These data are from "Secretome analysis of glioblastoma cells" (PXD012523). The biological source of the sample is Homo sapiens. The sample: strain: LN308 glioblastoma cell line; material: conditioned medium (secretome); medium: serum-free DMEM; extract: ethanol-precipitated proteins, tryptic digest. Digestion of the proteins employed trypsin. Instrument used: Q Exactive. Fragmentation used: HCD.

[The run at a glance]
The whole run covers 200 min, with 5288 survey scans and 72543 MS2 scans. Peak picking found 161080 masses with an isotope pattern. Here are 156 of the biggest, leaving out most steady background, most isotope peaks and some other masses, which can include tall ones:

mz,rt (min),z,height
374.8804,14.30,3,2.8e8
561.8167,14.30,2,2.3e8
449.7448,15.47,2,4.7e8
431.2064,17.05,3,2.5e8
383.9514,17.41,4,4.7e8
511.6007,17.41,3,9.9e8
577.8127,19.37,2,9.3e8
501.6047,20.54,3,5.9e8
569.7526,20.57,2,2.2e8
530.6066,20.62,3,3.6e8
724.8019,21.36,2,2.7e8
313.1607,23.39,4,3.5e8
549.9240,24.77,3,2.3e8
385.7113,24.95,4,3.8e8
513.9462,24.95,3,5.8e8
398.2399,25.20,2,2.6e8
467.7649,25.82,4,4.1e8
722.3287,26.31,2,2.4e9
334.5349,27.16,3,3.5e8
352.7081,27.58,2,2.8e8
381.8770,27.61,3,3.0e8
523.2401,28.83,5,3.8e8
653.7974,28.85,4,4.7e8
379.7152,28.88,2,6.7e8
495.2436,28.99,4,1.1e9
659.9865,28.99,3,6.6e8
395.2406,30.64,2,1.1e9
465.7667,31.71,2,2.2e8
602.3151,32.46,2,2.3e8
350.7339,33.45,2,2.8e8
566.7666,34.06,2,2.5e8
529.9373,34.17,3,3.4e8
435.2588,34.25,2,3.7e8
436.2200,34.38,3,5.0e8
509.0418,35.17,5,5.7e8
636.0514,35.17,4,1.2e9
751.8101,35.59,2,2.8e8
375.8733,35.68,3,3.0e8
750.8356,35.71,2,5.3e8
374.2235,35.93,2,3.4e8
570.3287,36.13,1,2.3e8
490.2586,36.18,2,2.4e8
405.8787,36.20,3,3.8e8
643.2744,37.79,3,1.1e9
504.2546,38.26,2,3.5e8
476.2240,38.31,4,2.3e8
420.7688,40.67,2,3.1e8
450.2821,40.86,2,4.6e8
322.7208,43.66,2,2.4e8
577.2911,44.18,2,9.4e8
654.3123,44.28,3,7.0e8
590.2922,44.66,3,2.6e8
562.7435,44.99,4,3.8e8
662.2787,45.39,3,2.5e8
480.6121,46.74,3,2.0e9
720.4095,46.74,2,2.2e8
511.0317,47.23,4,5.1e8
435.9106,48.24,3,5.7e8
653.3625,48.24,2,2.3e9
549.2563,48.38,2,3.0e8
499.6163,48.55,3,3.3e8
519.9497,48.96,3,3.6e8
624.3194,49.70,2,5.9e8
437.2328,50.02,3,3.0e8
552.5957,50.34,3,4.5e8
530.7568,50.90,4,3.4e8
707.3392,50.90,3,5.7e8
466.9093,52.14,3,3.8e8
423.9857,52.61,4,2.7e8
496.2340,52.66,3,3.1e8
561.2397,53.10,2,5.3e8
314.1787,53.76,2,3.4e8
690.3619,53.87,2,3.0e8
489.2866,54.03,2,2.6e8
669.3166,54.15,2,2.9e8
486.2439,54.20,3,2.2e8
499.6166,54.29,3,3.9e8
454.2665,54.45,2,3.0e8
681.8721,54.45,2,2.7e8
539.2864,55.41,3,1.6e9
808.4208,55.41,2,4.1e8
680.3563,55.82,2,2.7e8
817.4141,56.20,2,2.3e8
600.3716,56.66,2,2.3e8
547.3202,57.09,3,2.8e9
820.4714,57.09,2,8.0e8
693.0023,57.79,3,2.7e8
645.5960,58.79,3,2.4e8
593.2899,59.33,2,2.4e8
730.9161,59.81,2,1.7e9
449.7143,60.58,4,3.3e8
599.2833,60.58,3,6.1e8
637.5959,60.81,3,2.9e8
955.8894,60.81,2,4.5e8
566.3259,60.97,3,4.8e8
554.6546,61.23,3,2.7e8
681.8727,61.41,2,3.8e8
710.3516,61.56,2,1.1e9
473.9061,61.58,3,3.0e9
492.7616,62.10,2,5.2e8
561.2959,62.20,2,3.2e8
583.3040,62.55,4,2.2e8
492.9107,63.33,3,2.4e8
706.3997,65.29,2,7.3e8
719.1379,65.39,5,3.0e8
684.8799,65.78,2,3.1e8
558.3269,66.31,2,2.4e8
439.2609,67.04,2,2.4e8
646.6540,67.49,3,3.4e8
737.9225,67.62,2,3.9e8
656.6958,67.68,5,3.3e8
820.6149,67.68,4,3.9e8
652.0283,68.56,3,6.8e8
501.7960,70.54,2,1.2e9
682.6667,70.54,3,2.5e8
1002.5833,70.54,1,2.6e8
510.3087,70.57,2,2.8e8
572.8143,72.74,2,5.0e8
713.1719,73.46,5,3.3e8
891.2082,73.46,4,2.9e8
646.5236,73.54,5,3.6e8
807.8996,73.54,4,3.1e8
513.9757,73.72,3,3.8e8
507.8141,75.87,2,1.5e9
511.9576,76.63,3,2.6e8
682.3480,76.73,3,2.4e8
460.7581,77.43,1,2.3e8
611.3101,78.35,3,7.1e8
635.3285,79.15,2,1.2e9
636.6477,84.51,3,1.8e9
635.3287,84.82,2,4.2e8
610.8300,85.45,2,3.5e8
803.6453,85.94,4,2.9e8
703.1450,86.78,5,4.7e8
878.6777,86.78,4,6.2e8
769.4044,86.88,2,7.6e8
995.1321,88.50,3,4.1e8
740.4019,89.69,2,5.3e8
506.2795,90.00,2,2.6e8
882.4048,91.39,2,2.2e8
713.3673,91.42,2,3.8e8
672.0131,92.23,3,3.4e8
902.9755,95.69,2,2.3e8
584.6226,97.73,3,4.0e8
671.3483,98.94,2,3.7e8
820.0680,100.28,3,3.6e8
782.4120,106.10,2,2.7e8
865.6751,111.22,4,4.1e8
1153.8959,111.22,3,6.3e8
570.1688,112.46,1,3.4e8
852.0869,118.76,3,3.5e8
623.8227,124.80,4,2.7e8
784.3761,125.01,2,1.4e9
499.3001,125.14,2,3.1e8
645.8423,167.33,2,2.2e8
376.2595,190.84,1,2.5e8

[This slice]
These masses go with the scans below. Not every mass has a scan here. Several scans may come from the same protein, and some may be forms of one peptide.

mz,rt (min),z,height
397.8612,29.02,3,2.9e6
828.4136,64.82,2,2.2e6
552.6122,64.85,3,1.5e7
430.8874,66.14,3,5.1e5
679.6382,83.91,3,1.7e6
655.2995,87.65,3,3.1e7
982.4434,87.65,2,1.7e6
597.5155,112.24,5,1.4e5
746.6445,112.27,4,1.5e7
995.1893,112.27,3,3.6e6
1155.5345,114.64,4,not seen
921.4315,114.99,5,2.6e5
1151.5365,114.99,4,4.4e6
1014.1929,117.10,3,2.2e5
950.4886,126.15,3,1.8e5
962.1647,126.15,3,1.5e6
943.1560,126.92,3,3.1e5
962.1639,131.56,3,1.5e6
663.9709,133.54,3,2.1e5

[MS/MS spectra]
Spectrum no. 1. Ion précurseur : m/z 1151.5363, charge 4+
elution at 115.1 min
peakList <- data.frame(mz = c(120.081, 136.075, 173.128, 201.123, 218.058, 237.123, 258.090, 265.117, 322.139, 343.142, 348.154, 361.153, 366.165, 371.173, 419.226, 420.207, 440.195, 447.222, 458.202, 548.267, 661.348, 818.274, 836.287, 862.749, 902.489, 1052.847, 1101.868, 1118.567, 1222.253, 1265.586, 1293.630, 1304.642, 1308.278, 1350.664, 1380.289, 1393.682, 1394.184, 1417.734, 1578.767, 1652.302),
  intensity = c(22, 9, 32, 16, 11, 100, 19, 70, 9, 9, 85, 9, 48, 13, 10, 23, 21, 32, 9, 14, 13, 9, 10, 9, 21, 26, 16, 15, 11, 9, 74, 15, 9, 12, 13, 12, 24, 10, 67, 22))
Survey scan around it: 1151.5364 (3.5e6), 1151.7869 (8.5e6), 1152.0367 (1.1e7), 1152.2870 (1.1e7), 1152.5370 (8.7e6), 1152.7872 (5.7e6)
Matches:
1. TYTVGC[+57.0215]EEC[+57.0215]TVFPC[+57.0215]LSIPC[+57.0215]KLQSGTHC[+57.0215]LWTDQLLQGSEK, probability 0.90
Protein: Metalloproteinase inhibitor 1 (TIMP1, P01033)
Peak identities: imm. F 120.081 | imm. Y 136.075 | internal TV-CO 173.128 | internal TV 201.123 | internal GC[+57.0215] 218.058 | a(2) 237.123 | internal PC[+57.0215] 258.090 | b(2) 265.117 | internal C[+57.0215]TV-H2O 343.142 | b(3)-H2O 348.154 | internal C[+57.0215]TV 361.153 | b(3) 366.165 | internal PC[+57.0215]L 371.173 | y(4) 420.207 | b(4)-H2O 447.222 | y(5) 548.267 | y(6) 661.348 | y(22)³⁺ 862.749 | y(8) 902.489 | y(27)³⁺ 1052.847 | y(28)³⁺ 1101.868 | y(10) 1118.567 | y(22)²⁺ 1293.630 | y(11) 1304.642 | y(35)³⁺ 1380.289 | y(24)²⁺ 1393.682 | y(24)²⁺+i 1394.184 | y(12) 1417.734 | y(27)²⁺ 1578.767 | y(28)²⁺ 1652.302

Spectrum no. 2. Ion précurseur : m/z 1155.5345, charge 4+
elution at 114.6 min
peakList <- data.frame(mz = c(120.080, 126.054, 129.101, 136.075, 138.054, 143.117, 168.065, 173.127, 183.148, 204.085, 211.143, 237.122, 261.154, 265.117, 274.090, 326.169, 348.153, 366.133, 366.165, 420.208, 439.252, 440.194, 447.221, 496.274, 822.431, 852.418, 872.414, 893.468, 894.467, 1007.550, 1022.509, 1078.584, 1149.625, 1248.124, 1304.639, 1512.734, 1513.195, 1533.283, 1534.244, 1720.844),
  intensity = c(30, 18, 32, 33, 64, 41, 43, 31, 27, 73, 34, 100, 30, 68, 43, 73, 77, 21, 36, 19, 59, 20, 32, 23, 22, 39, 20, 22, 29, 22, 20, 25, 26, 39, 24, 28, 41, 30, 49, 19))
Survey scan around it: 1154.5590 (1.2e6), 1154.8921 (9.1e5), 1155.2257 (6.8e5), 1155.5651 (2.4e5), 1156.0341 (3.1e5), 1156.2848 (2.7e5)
Matches:
1. TYTVGC[+57.0215]EEC[+57.0215]TVFPC[+57.0215]LSIP[+15.9949]C[+57.0215]KLQSGTHC[+57.0215]LWTDQLLQGSEK, probability 0.15
2. TYTVGC[+57.0215]EEC[+57.0215]TVFP[+15.9949]C[+57.0215]LSIPC[+57.0215]KLQSGTHC[+57.0215]LWTDQLLQGSEK, probability 0.15
These differ only in where the modification sits.
Protein: Metalloproteinase inhibitor 1 (TIMP1, P01033), if the peptide is right
Peak identities for the first candidate: imm. F 120.080 | y(1)-H2O 129.101 | imm. Y 136.075 | a(2) 237.122 | b(2) 265.117 | b(3)-H2O 348.153 | b(3) 366.165 | y(4) 420.208 | b(4)-H2O 447.221 | y(11) 1304.639

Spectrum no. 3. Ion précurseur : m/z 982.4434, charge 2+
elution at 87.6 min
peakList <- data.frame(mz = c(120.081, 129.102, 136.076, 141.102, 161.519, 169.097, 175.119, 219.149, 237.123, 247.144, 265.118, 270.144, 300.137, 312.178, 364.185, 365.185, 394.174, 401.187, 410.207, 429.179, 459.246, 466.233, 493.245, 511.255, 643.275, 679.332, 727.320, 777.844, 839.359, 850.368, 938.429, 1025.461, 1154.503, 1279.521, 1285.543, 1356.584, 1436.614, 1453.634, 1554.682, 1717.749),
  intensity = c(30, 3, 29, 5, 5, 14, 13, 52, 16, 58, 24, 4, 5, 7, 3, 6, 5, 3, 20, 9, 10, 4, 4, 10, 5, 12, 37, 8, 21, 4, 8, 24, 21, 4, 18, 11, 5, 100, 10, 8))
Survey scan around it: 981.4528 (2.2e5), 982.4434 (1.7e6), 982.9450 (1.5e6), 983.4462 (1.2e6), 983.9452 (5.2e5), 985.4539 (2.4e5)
Matches:
1. FVYTPAMESVC[+57.0215]GYFHR, probability 0.99
Protein: Metalloproteinase inhibitor 1 (TIMP1, P01033)
Peak identities: imm. F 120.081 | imm. Y 136.076 | internal PA-CO 141.102 | internal PA 169.097 | y(1) 175.119 | a(2) 219.149 | internal YT-CO 237.123 | b(2) 247.144 | internal YT 265.118 | internal TPA 270.144 | internal PAM 300.137 | y(2) 312.178 | internal VYT 364.185 | internal TPAM 401.187 | b(3) 410.207 | internal PAME 429.179 | y(3) 459.246 | b(4)-H2O 493.245 | b(4) 511.255 | y(10)²⁺ 643.275 | y(12)²⁺ 727.320 | y(13)²⁺ 777.844 | y(6) 839.359 | y(14)-H2O²⁺ 850.368 | y(7) 938.429 | y(8) 1025.461 | y(9) 1154.503 | y(11) 1356.584 | y(12)-NH3 1436.614 | y(12) 1453.634 | y(13) 1554.682 | y(14) 1717.749

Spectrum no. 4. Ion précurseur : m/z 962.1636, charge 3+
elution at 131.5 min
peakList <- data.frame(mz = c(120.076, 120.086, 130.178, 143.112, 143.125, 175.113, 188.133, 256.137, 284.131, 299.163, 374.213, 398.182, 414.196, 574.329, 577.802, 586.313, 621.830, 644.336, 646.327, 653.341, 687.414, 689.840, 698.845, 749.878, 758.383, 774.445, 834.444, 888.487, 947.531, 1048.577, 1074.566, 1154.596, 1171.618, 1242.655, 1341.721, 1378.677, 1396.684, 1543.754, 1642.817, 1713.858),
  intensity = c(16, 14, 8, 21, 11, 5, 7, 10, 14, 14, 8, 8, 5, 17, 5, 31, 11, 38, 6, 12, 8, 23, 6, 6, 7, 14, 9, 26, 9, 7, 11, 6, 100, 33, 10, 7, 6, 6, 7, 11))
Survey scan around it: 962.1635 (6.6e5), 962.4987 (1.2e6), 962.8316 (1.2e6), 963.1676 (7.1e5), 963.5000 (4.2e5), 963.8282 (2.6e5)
Matches:
1. [+57.0215]-LQDGLLHITTC[+57.0215]SFVAPWNSLSLAQR, probability 0.40
2. LQDGLLH[+57.0215]ITTC[+57.0215]SFVAPWNSLSLAQR, probability 0.30
These differ only in where the modification sits.
Protein: Metalloproteinase inhibitor 1 (TIMP1, P01033), if the peptide is right
Peak identities for the first candidate: y(3) 374.213 | internal PWN 398.182 | b(3) 414.196 | y(5) 574.329 | y(10)-NH3²⁺ 577.802 | y(10)²⁺ 586.313 | y(11)²⁺ 621.830 | b(11)-H2O²⁺ 646.327 | y(6) 687.414 | b(12)-H2O²⁺ 689.840 | b(12)²⁺ 698.845 | y(7) 774.445 | b(7) 834.444 | y(8) 888.487 | b(8) 947.531 | b(9) 1048.577 | y(9) 1074.566 | y(10)-NH3 1154.596 | y(10) 1171.618 | y(11) 1242.655 | y(12) 1341.721 | b(12)-H2O 1378.677 | b(12) 1396.684 | b(13) 1543.754 | b(14) 1642.817 | b(15) 1713.858

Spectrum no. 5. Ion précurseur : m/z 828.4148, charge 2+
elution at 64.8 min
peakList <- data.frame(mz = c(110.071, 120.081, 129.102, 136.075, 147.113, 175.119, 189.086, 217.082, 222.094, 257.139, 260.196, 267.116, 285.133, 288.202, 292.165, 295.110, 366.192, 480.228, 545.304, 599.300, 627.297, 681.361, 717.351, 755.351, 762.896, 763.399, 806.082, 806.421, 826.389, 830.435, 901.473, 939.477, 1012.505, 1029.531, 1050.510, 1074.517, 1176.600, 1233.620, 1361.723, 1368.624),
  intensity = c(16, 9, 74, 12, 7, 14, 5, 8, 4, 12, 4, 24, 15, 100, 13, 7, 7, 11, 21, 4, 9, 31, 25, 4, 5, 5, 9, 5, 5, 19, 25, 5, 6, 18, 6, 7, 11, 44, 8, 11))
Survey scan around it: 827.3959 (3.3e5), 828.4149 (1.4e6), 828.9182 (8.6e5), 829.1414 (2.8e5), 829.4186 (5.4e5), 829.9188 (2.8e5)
Matches:
1. MYKGFQALGDAADIR, probability 0.99
Protein: Metalloproteinase inhibitor 1 (TIMP1, P01033)
Peak identities: imm. F 120.081 | imm. Y 136.075 | y(1) 175.119 | a(2) 267.116 | y(2) 288.202 | internal YK 292.165 | b(2) 295.110 | b(4) 480.228 | y(5) 545.304 | a(5) 599.300 | b(5) 627.297 | y(13)²⁺ 681.361 | y(7) 717.351 | b(6) 755.351 | y(14)²⁺ 762.896 | y(14)²⁺+i 763.399 | b(7) 826.389 | y(8) 830.435 | y(9) 901.473 | b(8) 939.477 | y(10)-NH3 1012.505 | y(10) 1029.531 | y(11) 1176.600 | y(12) 1233.620 | y(13) 1361.723 | b(13) 1368.624

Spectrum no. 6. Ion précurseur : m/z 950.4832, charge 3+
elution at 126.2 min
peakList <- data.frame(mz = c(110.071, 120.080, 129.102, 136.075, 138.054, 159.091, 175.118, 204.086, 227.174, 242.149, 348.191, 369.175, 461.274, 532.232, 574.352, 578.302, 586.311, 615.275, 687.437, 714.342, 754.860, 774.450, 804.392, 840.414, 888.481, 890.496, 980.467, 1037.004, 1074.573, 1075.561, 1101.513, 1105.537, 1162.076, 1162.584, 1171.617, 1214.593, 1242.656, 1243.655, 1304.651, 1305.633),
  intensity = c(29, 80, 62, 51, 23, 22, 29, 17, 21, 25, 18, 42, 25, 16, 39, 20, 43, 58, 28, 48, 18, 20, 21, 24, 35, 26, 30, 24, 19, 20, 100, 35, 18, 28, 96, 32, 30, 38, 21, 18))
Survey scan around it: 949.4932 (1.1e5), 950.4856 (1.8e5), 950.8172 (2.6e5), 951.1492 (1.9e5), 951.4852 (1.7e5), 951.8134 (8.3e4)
Matches: no peptide assigned

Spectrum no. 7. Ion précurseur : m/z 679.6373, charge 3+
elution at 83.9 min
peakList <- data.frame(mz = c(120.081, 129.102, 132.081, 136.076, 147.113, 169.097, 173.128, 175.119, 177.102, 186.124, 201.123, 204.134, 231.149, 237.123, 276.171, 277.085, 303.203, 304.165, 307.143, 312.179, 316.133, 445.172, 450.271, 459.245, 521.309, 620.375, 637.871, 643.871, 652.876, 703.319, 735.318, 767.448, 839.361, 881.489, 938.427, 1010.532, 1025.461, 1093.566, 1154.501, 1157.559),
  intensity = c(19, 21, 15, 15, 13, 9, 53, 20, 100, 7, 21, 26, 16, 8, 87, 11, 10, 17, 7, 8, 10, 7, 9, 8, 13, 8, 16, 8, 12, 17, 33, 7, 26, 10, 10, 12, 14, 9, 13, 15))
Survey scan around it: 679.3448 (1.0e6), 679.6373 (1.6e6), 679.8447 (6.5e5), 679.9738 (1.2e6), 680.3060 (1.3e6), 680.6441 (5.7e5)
Relative to scan 3, the neutral mass is about 73.02 Da heavier. Shared peaks include scan 3's y(1), y(2), y(3), y(6), y(7), y(8) and y(9).
Matches:
1. [+57.0215]-FVYTPAM[+15.9949]ESVC[+57.0215]GYFHR, probability 0.55
2. [+57.0215]-FVYTP[+15.9949]AMESVC[+57.0215]GYFHR, probability 0.15
These differ only in where the modification sits.
Protein: Metalloproteinase inhibitor 1 (TIMP1, P01033), if the peptide is right
Peak identities for the first candidate: imm. F 120.081 | imm. Y 136.076 | internal PA 169.097 | y(1) 175.119 | a(1) 177.102 | a(2) 276.171 | internal M[+15.9949]E 277.085 | b(2) 304.165 | y(2) 312.179 | internal PAM[+15.9949] 316.133 | internal PAM[+15.9949]E 445.172 | y(3) 459.245 | y(12)-CH4SO²⁺ 703.319 | y(12)²⁺ 735.318 | y(6) 839.361 | y(7) 938.427 | y(8) 1025.461 | y(9) 1154.501

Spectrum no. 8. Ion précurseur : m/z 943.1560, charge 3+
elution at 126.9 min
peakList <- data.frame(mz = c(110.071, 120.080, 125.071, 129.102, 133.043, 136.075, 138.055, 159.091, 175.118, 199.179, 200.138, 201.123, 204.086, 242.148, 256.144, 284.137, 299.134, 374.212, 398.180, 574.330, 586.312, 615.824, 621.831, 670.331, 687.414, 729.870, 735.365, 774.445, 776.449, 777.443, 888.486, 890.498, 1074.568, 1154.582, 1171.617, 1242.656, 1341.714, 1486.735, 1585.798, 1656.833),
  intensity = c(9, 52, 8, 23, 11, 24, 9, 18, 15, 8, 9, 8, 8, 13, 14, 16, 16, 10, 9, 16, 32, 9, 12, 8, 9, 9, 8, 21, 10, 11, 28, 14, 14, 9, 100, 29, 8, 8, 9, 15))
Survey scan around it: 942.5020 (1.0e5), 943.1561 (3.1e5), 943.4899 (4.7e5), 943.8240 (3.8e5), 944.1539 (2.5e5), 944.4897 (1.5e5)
Matches:
1. LQDGLLHITTC[+57.0215]SFVAPWNSLSLAQR, probability 0.99
Protein: Metalloproteinase inhibitor 1 (TIMP1, P01033)
Peak identities: imm. H 110.071 | imm. F 120.080 | imm. C(cam) 133.043 | imm. W 159.091 | y(1) 175.118 | internal SL 201.123 | b(2) 242.148 | internal PW-CO 256.144 | internal PW 284.137 | y(3) 374.212 | internal PWN 398.180 | y(5) 574.330 | y(10)²⁺ 586.312 | y(11)²⁺ 621.831 | b(12)²⁺ 670.331 | y(6) 687.414 | b(13)-NH3²⁺ 735.365 | y(7) 774.445 | y(8) 888.486 | b(8) 890.498 | y(9) 1074.568 | y(10)-NH3 1154.582 | y(10) 1171.617 | y(11) 1242.656 | y(12) 1341.714 | b(13) 1486.735 | b(14) 1585.798 | b(15) 1656.833

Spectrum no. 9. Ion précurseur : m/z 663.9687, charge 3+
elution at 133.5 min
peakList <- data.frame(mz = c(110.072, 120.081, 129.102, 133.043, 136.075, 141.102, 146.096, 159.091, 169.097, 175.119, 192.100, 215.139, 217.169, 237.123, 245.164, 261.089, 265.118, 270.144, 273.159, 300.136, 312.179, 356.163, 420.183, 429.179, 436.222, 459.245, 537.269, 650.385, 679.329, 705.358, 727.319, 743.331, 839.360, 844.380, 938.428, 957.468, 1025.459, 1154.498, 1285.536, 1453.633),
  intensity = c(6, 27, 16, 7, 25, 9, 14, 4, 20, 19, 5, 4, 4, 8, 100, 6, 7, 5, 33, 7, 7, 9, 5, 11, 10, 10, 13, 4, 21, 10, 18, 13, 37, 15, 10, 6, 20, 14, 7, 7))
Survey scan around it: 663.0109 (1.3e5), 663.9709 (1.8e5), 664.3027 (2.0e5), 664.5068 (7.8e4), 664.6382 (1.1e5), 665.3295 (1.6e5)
Relative to scan 3, this peptide measures about 26.01 Da heavier. Shared peaks include that scan's y(2), y(3), y(6), y(7), y(8), y(9), y(12) and y(12)²⁺. Shifted by that mass: that scan's b(2) to 273.159, b(3) to 436.222, b(4) to 537.269.
Matches:
1. [+26.0157]-FVYTPAMESVC[+57.0215]GYFHR, probability 0.85
Protein: Metalloproteinase inhibitor 1 (TIMP1, P01033)
Peak identities: imm. H 110.072 | imm. F 120.081 | imm. C(cam) 133.043 | imm. Y 136.075 | internal PA-CO 141.102 | a(1) 146.096 | internal PA 169.097 | y(1) 175.119 | internal YT-CO 237.123 | a(2) 245.164 | internal ME 261.089 | internal YT 265.118 | internal TPA 270.144 | b(2) 273.159 | internal PAM 300.136 | y(2) 312.179 | y(6)²⁺ 420.183 | internal PAME 429.179 | b(3) 436.222 | y(3) 459.245 | b(4) 537.269 | y(5) 679.329 | b(6) 705.358 | y(12)²⁺ 727.319 | y(6) 839.360 | y(7) 938.428 | y(8) 1025.459 | y(9) 1154.498 | y(10) 1285.536 | y(12) 1453.633

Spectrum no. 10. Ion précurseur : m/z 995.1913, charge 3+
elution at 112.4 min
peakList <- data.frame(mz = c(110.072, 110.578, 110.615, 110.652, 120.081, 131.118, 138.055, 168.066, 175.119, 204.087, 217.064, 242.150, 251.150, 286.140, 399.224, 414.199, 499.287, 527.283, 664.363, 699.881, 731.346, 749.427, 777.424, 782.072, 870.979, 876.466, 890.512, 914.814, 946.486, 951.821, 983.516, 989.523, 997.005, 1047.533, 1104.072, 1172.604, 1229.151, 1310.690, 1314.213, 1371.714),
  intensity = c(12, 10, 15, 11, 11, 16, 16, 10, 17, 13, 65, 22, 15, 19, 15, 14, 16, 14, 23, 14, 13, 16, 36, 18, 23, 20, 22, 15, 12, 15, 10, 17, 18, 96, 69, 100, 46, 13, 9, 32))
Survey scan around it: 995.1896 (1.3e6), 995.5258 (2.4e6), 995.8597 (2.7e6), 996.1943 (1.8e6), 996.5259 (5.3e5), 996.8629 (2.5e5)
Relative to scan 8, this peptide measures about 156.11 Da heavier. Recurring here: that scan's b(2), b(8) and y(1). Moved by the same mass, divided by the ion's charge: scan 8's y(10)²⁺ to 664.363 (y(11)²⁺ here), y(11)²⁺ to 699.881 (y(12)²⁺ here).
Matches:
1. LQDGLLHITTC[+57.0215]SFVAPWNSLSLAQRR, probability 0.99
Protein: Metalloproteinase inhibitor 1 (TIMP1, P01033)
Peak identities: imm. H 110.072 | imm. F 120.081 | y(1) 175.119 | b(2) 242.150 | internal LH 251.150 | internal DGL 286.140 | internal DGLL 399.224 | b(4) 414.199 | a(5) 499.287 | b(5) 527.283 | y(11)²⁺ 664.363 | y(12)²⁺ 699.881 | y(13)²⁺ 749.427 | b(7) 777.424 | y(23)³⁺ 876.466 | b(8) 890.512 | y(24)³⁺ 914.814 | y(16)²⁺ 946.486 | precursor-NH3³⁺ 989.523 | y(17)²⁺ 997.005 | y(18)²⁺ 1047.533 | y(19)²⁺ 1104.072 | y(20)²⁺ 1172.604 | y(21)²⁺ 1229.151 | y(11)-NH3 1310.690 | y(23)²⁺ 1314.213 | y(24)²⁺ 1371.714

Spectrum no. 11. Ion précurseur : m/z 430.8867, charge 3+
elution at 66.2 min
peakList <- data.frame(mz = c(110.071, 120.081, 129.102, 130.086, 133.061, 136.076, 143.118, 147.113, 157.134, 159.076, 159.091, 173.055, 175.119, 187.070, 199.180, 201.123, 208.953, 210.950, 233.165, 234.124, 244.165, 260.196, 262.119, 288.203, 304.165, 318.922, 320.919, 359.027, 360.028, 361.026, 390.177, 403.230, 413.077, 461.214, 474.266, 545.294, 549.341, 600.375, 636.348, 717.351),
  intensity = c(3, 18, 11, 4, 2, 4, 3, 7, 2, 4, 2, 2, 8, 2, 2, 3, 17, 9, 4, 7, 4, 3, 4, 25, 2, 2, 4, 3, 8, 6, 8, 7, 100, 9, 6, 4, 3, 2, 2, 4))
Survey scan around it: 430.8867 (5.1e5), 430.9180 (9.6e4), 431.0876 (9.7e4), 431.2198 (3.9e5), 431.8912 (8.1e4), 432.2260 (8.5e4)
Relative to scan 5, this peptide measures about 365.18 Da lighter. Recurring here: that scan's y(1), y(2) and y(7). Shifted by that mass: scan 5's b(5) to 262.119 (b(2) here), b(6) to 390.177 (b(3) here), b(7) to 461.214 (b(4) here).
Matches:
1. [+57.0215]-GFQALGDAADIR, probability 0.70
Protein: Metalloproteinase inhibitor 1 (TIMP1, P01033), if the peptide is right
Peak identities: imm. F 120.081 | y(1) 175.119 | a(2) 234.124 | b(2) 262.119 | y(2) 288.203 | b(3) 390.177 | y(3) 403.230 | b(4) 461.214 | y(4) 474.266 | y(7) 717.351

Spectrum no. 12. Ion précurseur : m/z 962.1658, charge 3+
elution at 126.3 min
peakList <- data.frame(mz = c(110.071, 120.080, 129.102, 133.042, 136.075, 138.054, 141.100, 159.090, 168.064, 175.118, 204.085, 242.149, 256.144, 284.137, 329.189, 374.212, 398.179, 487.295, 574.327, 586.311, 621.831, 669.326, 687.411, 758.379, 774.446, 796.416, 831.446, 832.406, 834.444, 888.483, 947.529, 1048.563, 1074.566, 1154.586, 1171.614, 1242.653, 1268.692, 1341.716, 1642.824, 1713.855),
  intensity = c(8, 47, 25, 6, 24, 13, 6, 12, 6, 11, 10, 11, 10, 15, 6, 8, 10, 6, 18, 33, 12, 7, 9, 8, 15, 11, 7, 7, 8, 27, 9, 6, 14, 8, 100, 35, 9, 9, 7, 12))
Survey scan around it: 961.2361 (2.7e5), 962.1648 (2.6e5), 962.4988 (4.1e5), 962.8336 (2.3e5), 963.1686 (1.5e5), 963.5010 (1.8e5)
Relative to scan 8, the neutral mass is about 57.03 Da heavier. Shared peaks include scan 8's y(7), y(8), y(9), y(10), y(10)²⁺, y(11), y(11)²⁺ and y(12). Shifted by that mass: scan 8's b(8) to 947.529, b(14) to 1642.824, b(15) to 1713.855.
Matches:
1. LQDGLLH[+57.0215]ITTC[+57.0215]SFVAPWNSLSLAQR, probability 0.60
Protein: Metalloproteinase inhibitor 1 (TIMP1, P01033), if the peptide is right
Peak identities: imm. H 110.071 | imm. F 120.080 | imm. C(cam) 133.042 | imm. W 159.090 | y(1) 175.118 | b(2) 242.149 | internal PW-CO 256.144 | internal PW 284.137 | y(3) 374.212 | internal PWN 398.179 | y(4) 487.295 | y(5) 574.327 | y(10)²⁺ 586.311 | y(11)²⁺ 621.831 | y(6) 687.411 | y(7) 774.446 | b(7) 834.444 | y(8) 888.483 | b(8) 947.529 | b(9) 1048.563 | y(9) 1074.566 | y(10)-NH3 1154.586 | y(10) 1171.614 | y(11) 1242.653 | y(12) 1341.716 | b(14) 1642.824 | b(15) 1713.855

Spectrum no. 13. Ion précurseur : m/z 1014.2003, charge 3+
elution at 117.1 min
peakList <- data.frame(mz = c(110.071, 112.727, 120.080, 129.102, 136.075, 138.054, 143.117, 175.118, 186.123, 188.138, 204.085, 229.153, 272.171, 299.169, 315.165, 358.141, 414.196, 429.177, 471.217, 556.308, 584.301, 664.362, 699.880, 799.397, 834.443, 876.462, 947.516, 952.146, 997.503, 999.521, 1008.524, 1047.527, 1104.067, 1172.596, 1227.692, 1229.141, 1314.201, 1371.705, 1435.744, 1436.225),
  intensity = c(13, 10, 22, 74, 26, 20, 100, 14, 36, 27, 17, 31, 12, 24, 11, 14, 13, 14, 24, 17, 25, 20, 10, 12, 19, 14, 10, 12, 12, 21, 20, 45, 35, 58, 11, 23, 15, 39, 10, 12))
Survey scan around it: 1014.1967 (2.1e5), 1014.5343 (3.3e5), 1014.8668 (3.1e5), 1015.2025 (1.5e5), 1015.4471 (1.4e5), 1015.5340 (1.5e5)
Matches:
1. [+57.0215]-LQDGLLHITTC[+57.0215]SFVAPWNSLSLAQRR, probability 0.40
Protein: Metalloproteinase inhibitor 1 (TIMP1, P01033), if the peptide is right
Peak identities: imm. H 110.071 | imm. F 120.080 | a(1) 143.117 | y(1) 175.118 | b(2) 299.169 | internal NSL 315.165 | b(3) 414.196 | b(4) 471.217 | a(5) 556.308 | b(5) 584.301 | y(11)²⁺ 664.362 | y(12)²⁺ 699.880 | b(7) 834.443 | y(23)³⁺ 876.462 | precursor-NH3³⁺ 1008.524 | y(18)²⁺ 1047.527 | y(19)²⁺ 1104.067 | y(20)²⁺ 1172.596 | y(21)²⁺ 1229.141 | y(23)²⁺ 1314.201 | y(24)²⁺ 1371.705 | y(25)²⁺ 1435.744

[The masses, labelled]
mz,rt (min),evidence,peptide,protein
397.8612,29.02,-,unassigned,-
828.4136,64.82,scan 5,MYKGFQALGDAADIR,TIMP1
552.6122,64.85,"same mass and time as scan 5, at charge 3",MYKGFQALGDAADIR,TIMP1
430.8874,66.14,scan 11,[+57.0215]-GFQALGDAADIR (uncertain),"TIMP1, if the peptide is right"
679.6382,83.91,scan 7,[+57.0215]-FVYTPAM[+15.9949]ESVC[+57.0215]GYFHR (uncertain),"TIMP1, if the peptide is right"
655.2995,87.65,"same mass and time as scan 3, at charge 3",FVYTPAMESVC[+57.0215]GYFHR,TIMP1
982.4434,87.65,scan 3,FVYTPAMESVC[+57.0215]GYFHR,TIMP1
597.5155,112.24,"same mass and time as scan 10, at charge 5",LQDGLLHITTC[+57.0215]SFVAPWNSLSLAQRR,TIMP1
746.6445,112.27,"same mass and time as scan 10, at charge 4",LQDGLLHITTC[+57.0215]SFVAPWNSLSLAQRR,TIMP1
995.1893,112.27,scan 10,LQDGLLHITTC[+57.0215]SFVAPWNSLSLAQRR,TIMP1
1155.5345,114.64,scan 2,TYTVGC[+57.0215]EEC[+57.0215]TVFPC[+57.0215]LSIP[+15.9949]C[+57.0215]KLQSGTHC[+57.0215]LWTDQLLQGSEK (only a guess),"TIMP1, if the peptide is right"
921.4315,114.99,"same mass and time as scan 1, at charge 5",TYTVGC[+57.0215]EEC[+57.0215]TVFPC[+57.0215]LSIPC[+57.0215]KLQSGTHC[+57.0215]LWTDQLLQGSEK,TIMP1
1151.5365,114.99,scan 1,TYTVGC[+57.0215]EEC[+57.0215]TVFPC[+57.0215]LSIPC[+57.0215]KLQSGTHC[+57.0215]LWTDQLLQGSEK,TIMP1
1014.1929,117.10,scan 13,[+57.0215]-LQDGLLHITTC[+57.0215]SFVAPWNSLSLAQRR (only a guess),"TIMP1, if the peptide is right"
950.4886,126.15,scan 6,unassigned,-
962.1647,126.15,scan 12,LQDGLLH[+57.0215]ITTC[+57.0215]SFVAPWNSLSLAQR (uncertain),"TIMP1, if the peptide is right"
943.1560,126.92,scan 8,LQDGLLHITTC[+57.0215]SFVAPWNSLSLAQR,TIMP1
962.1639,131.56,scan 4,[+57.0215]-LQDGLLHITTC[+57.0215]SFVAPWNSLSLAQR (only a guess),"TIMP1, if the peptide is right"
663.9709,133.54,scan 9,[+26.0157]-FVYTPAMESVC[+57.0215]GYFHR,TIMP1

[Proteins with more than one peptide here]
- Scans 1, 3, 5, 8, 9 and 10: 5 peptides of Metalloproteinase inhibitor 1 (TIMP1, P01033). These scans cover residues 68-98, 112-137 and 142-180 of its 207 residues. Scans 2, 4, 7, 11, 12 and 13 may belong here too.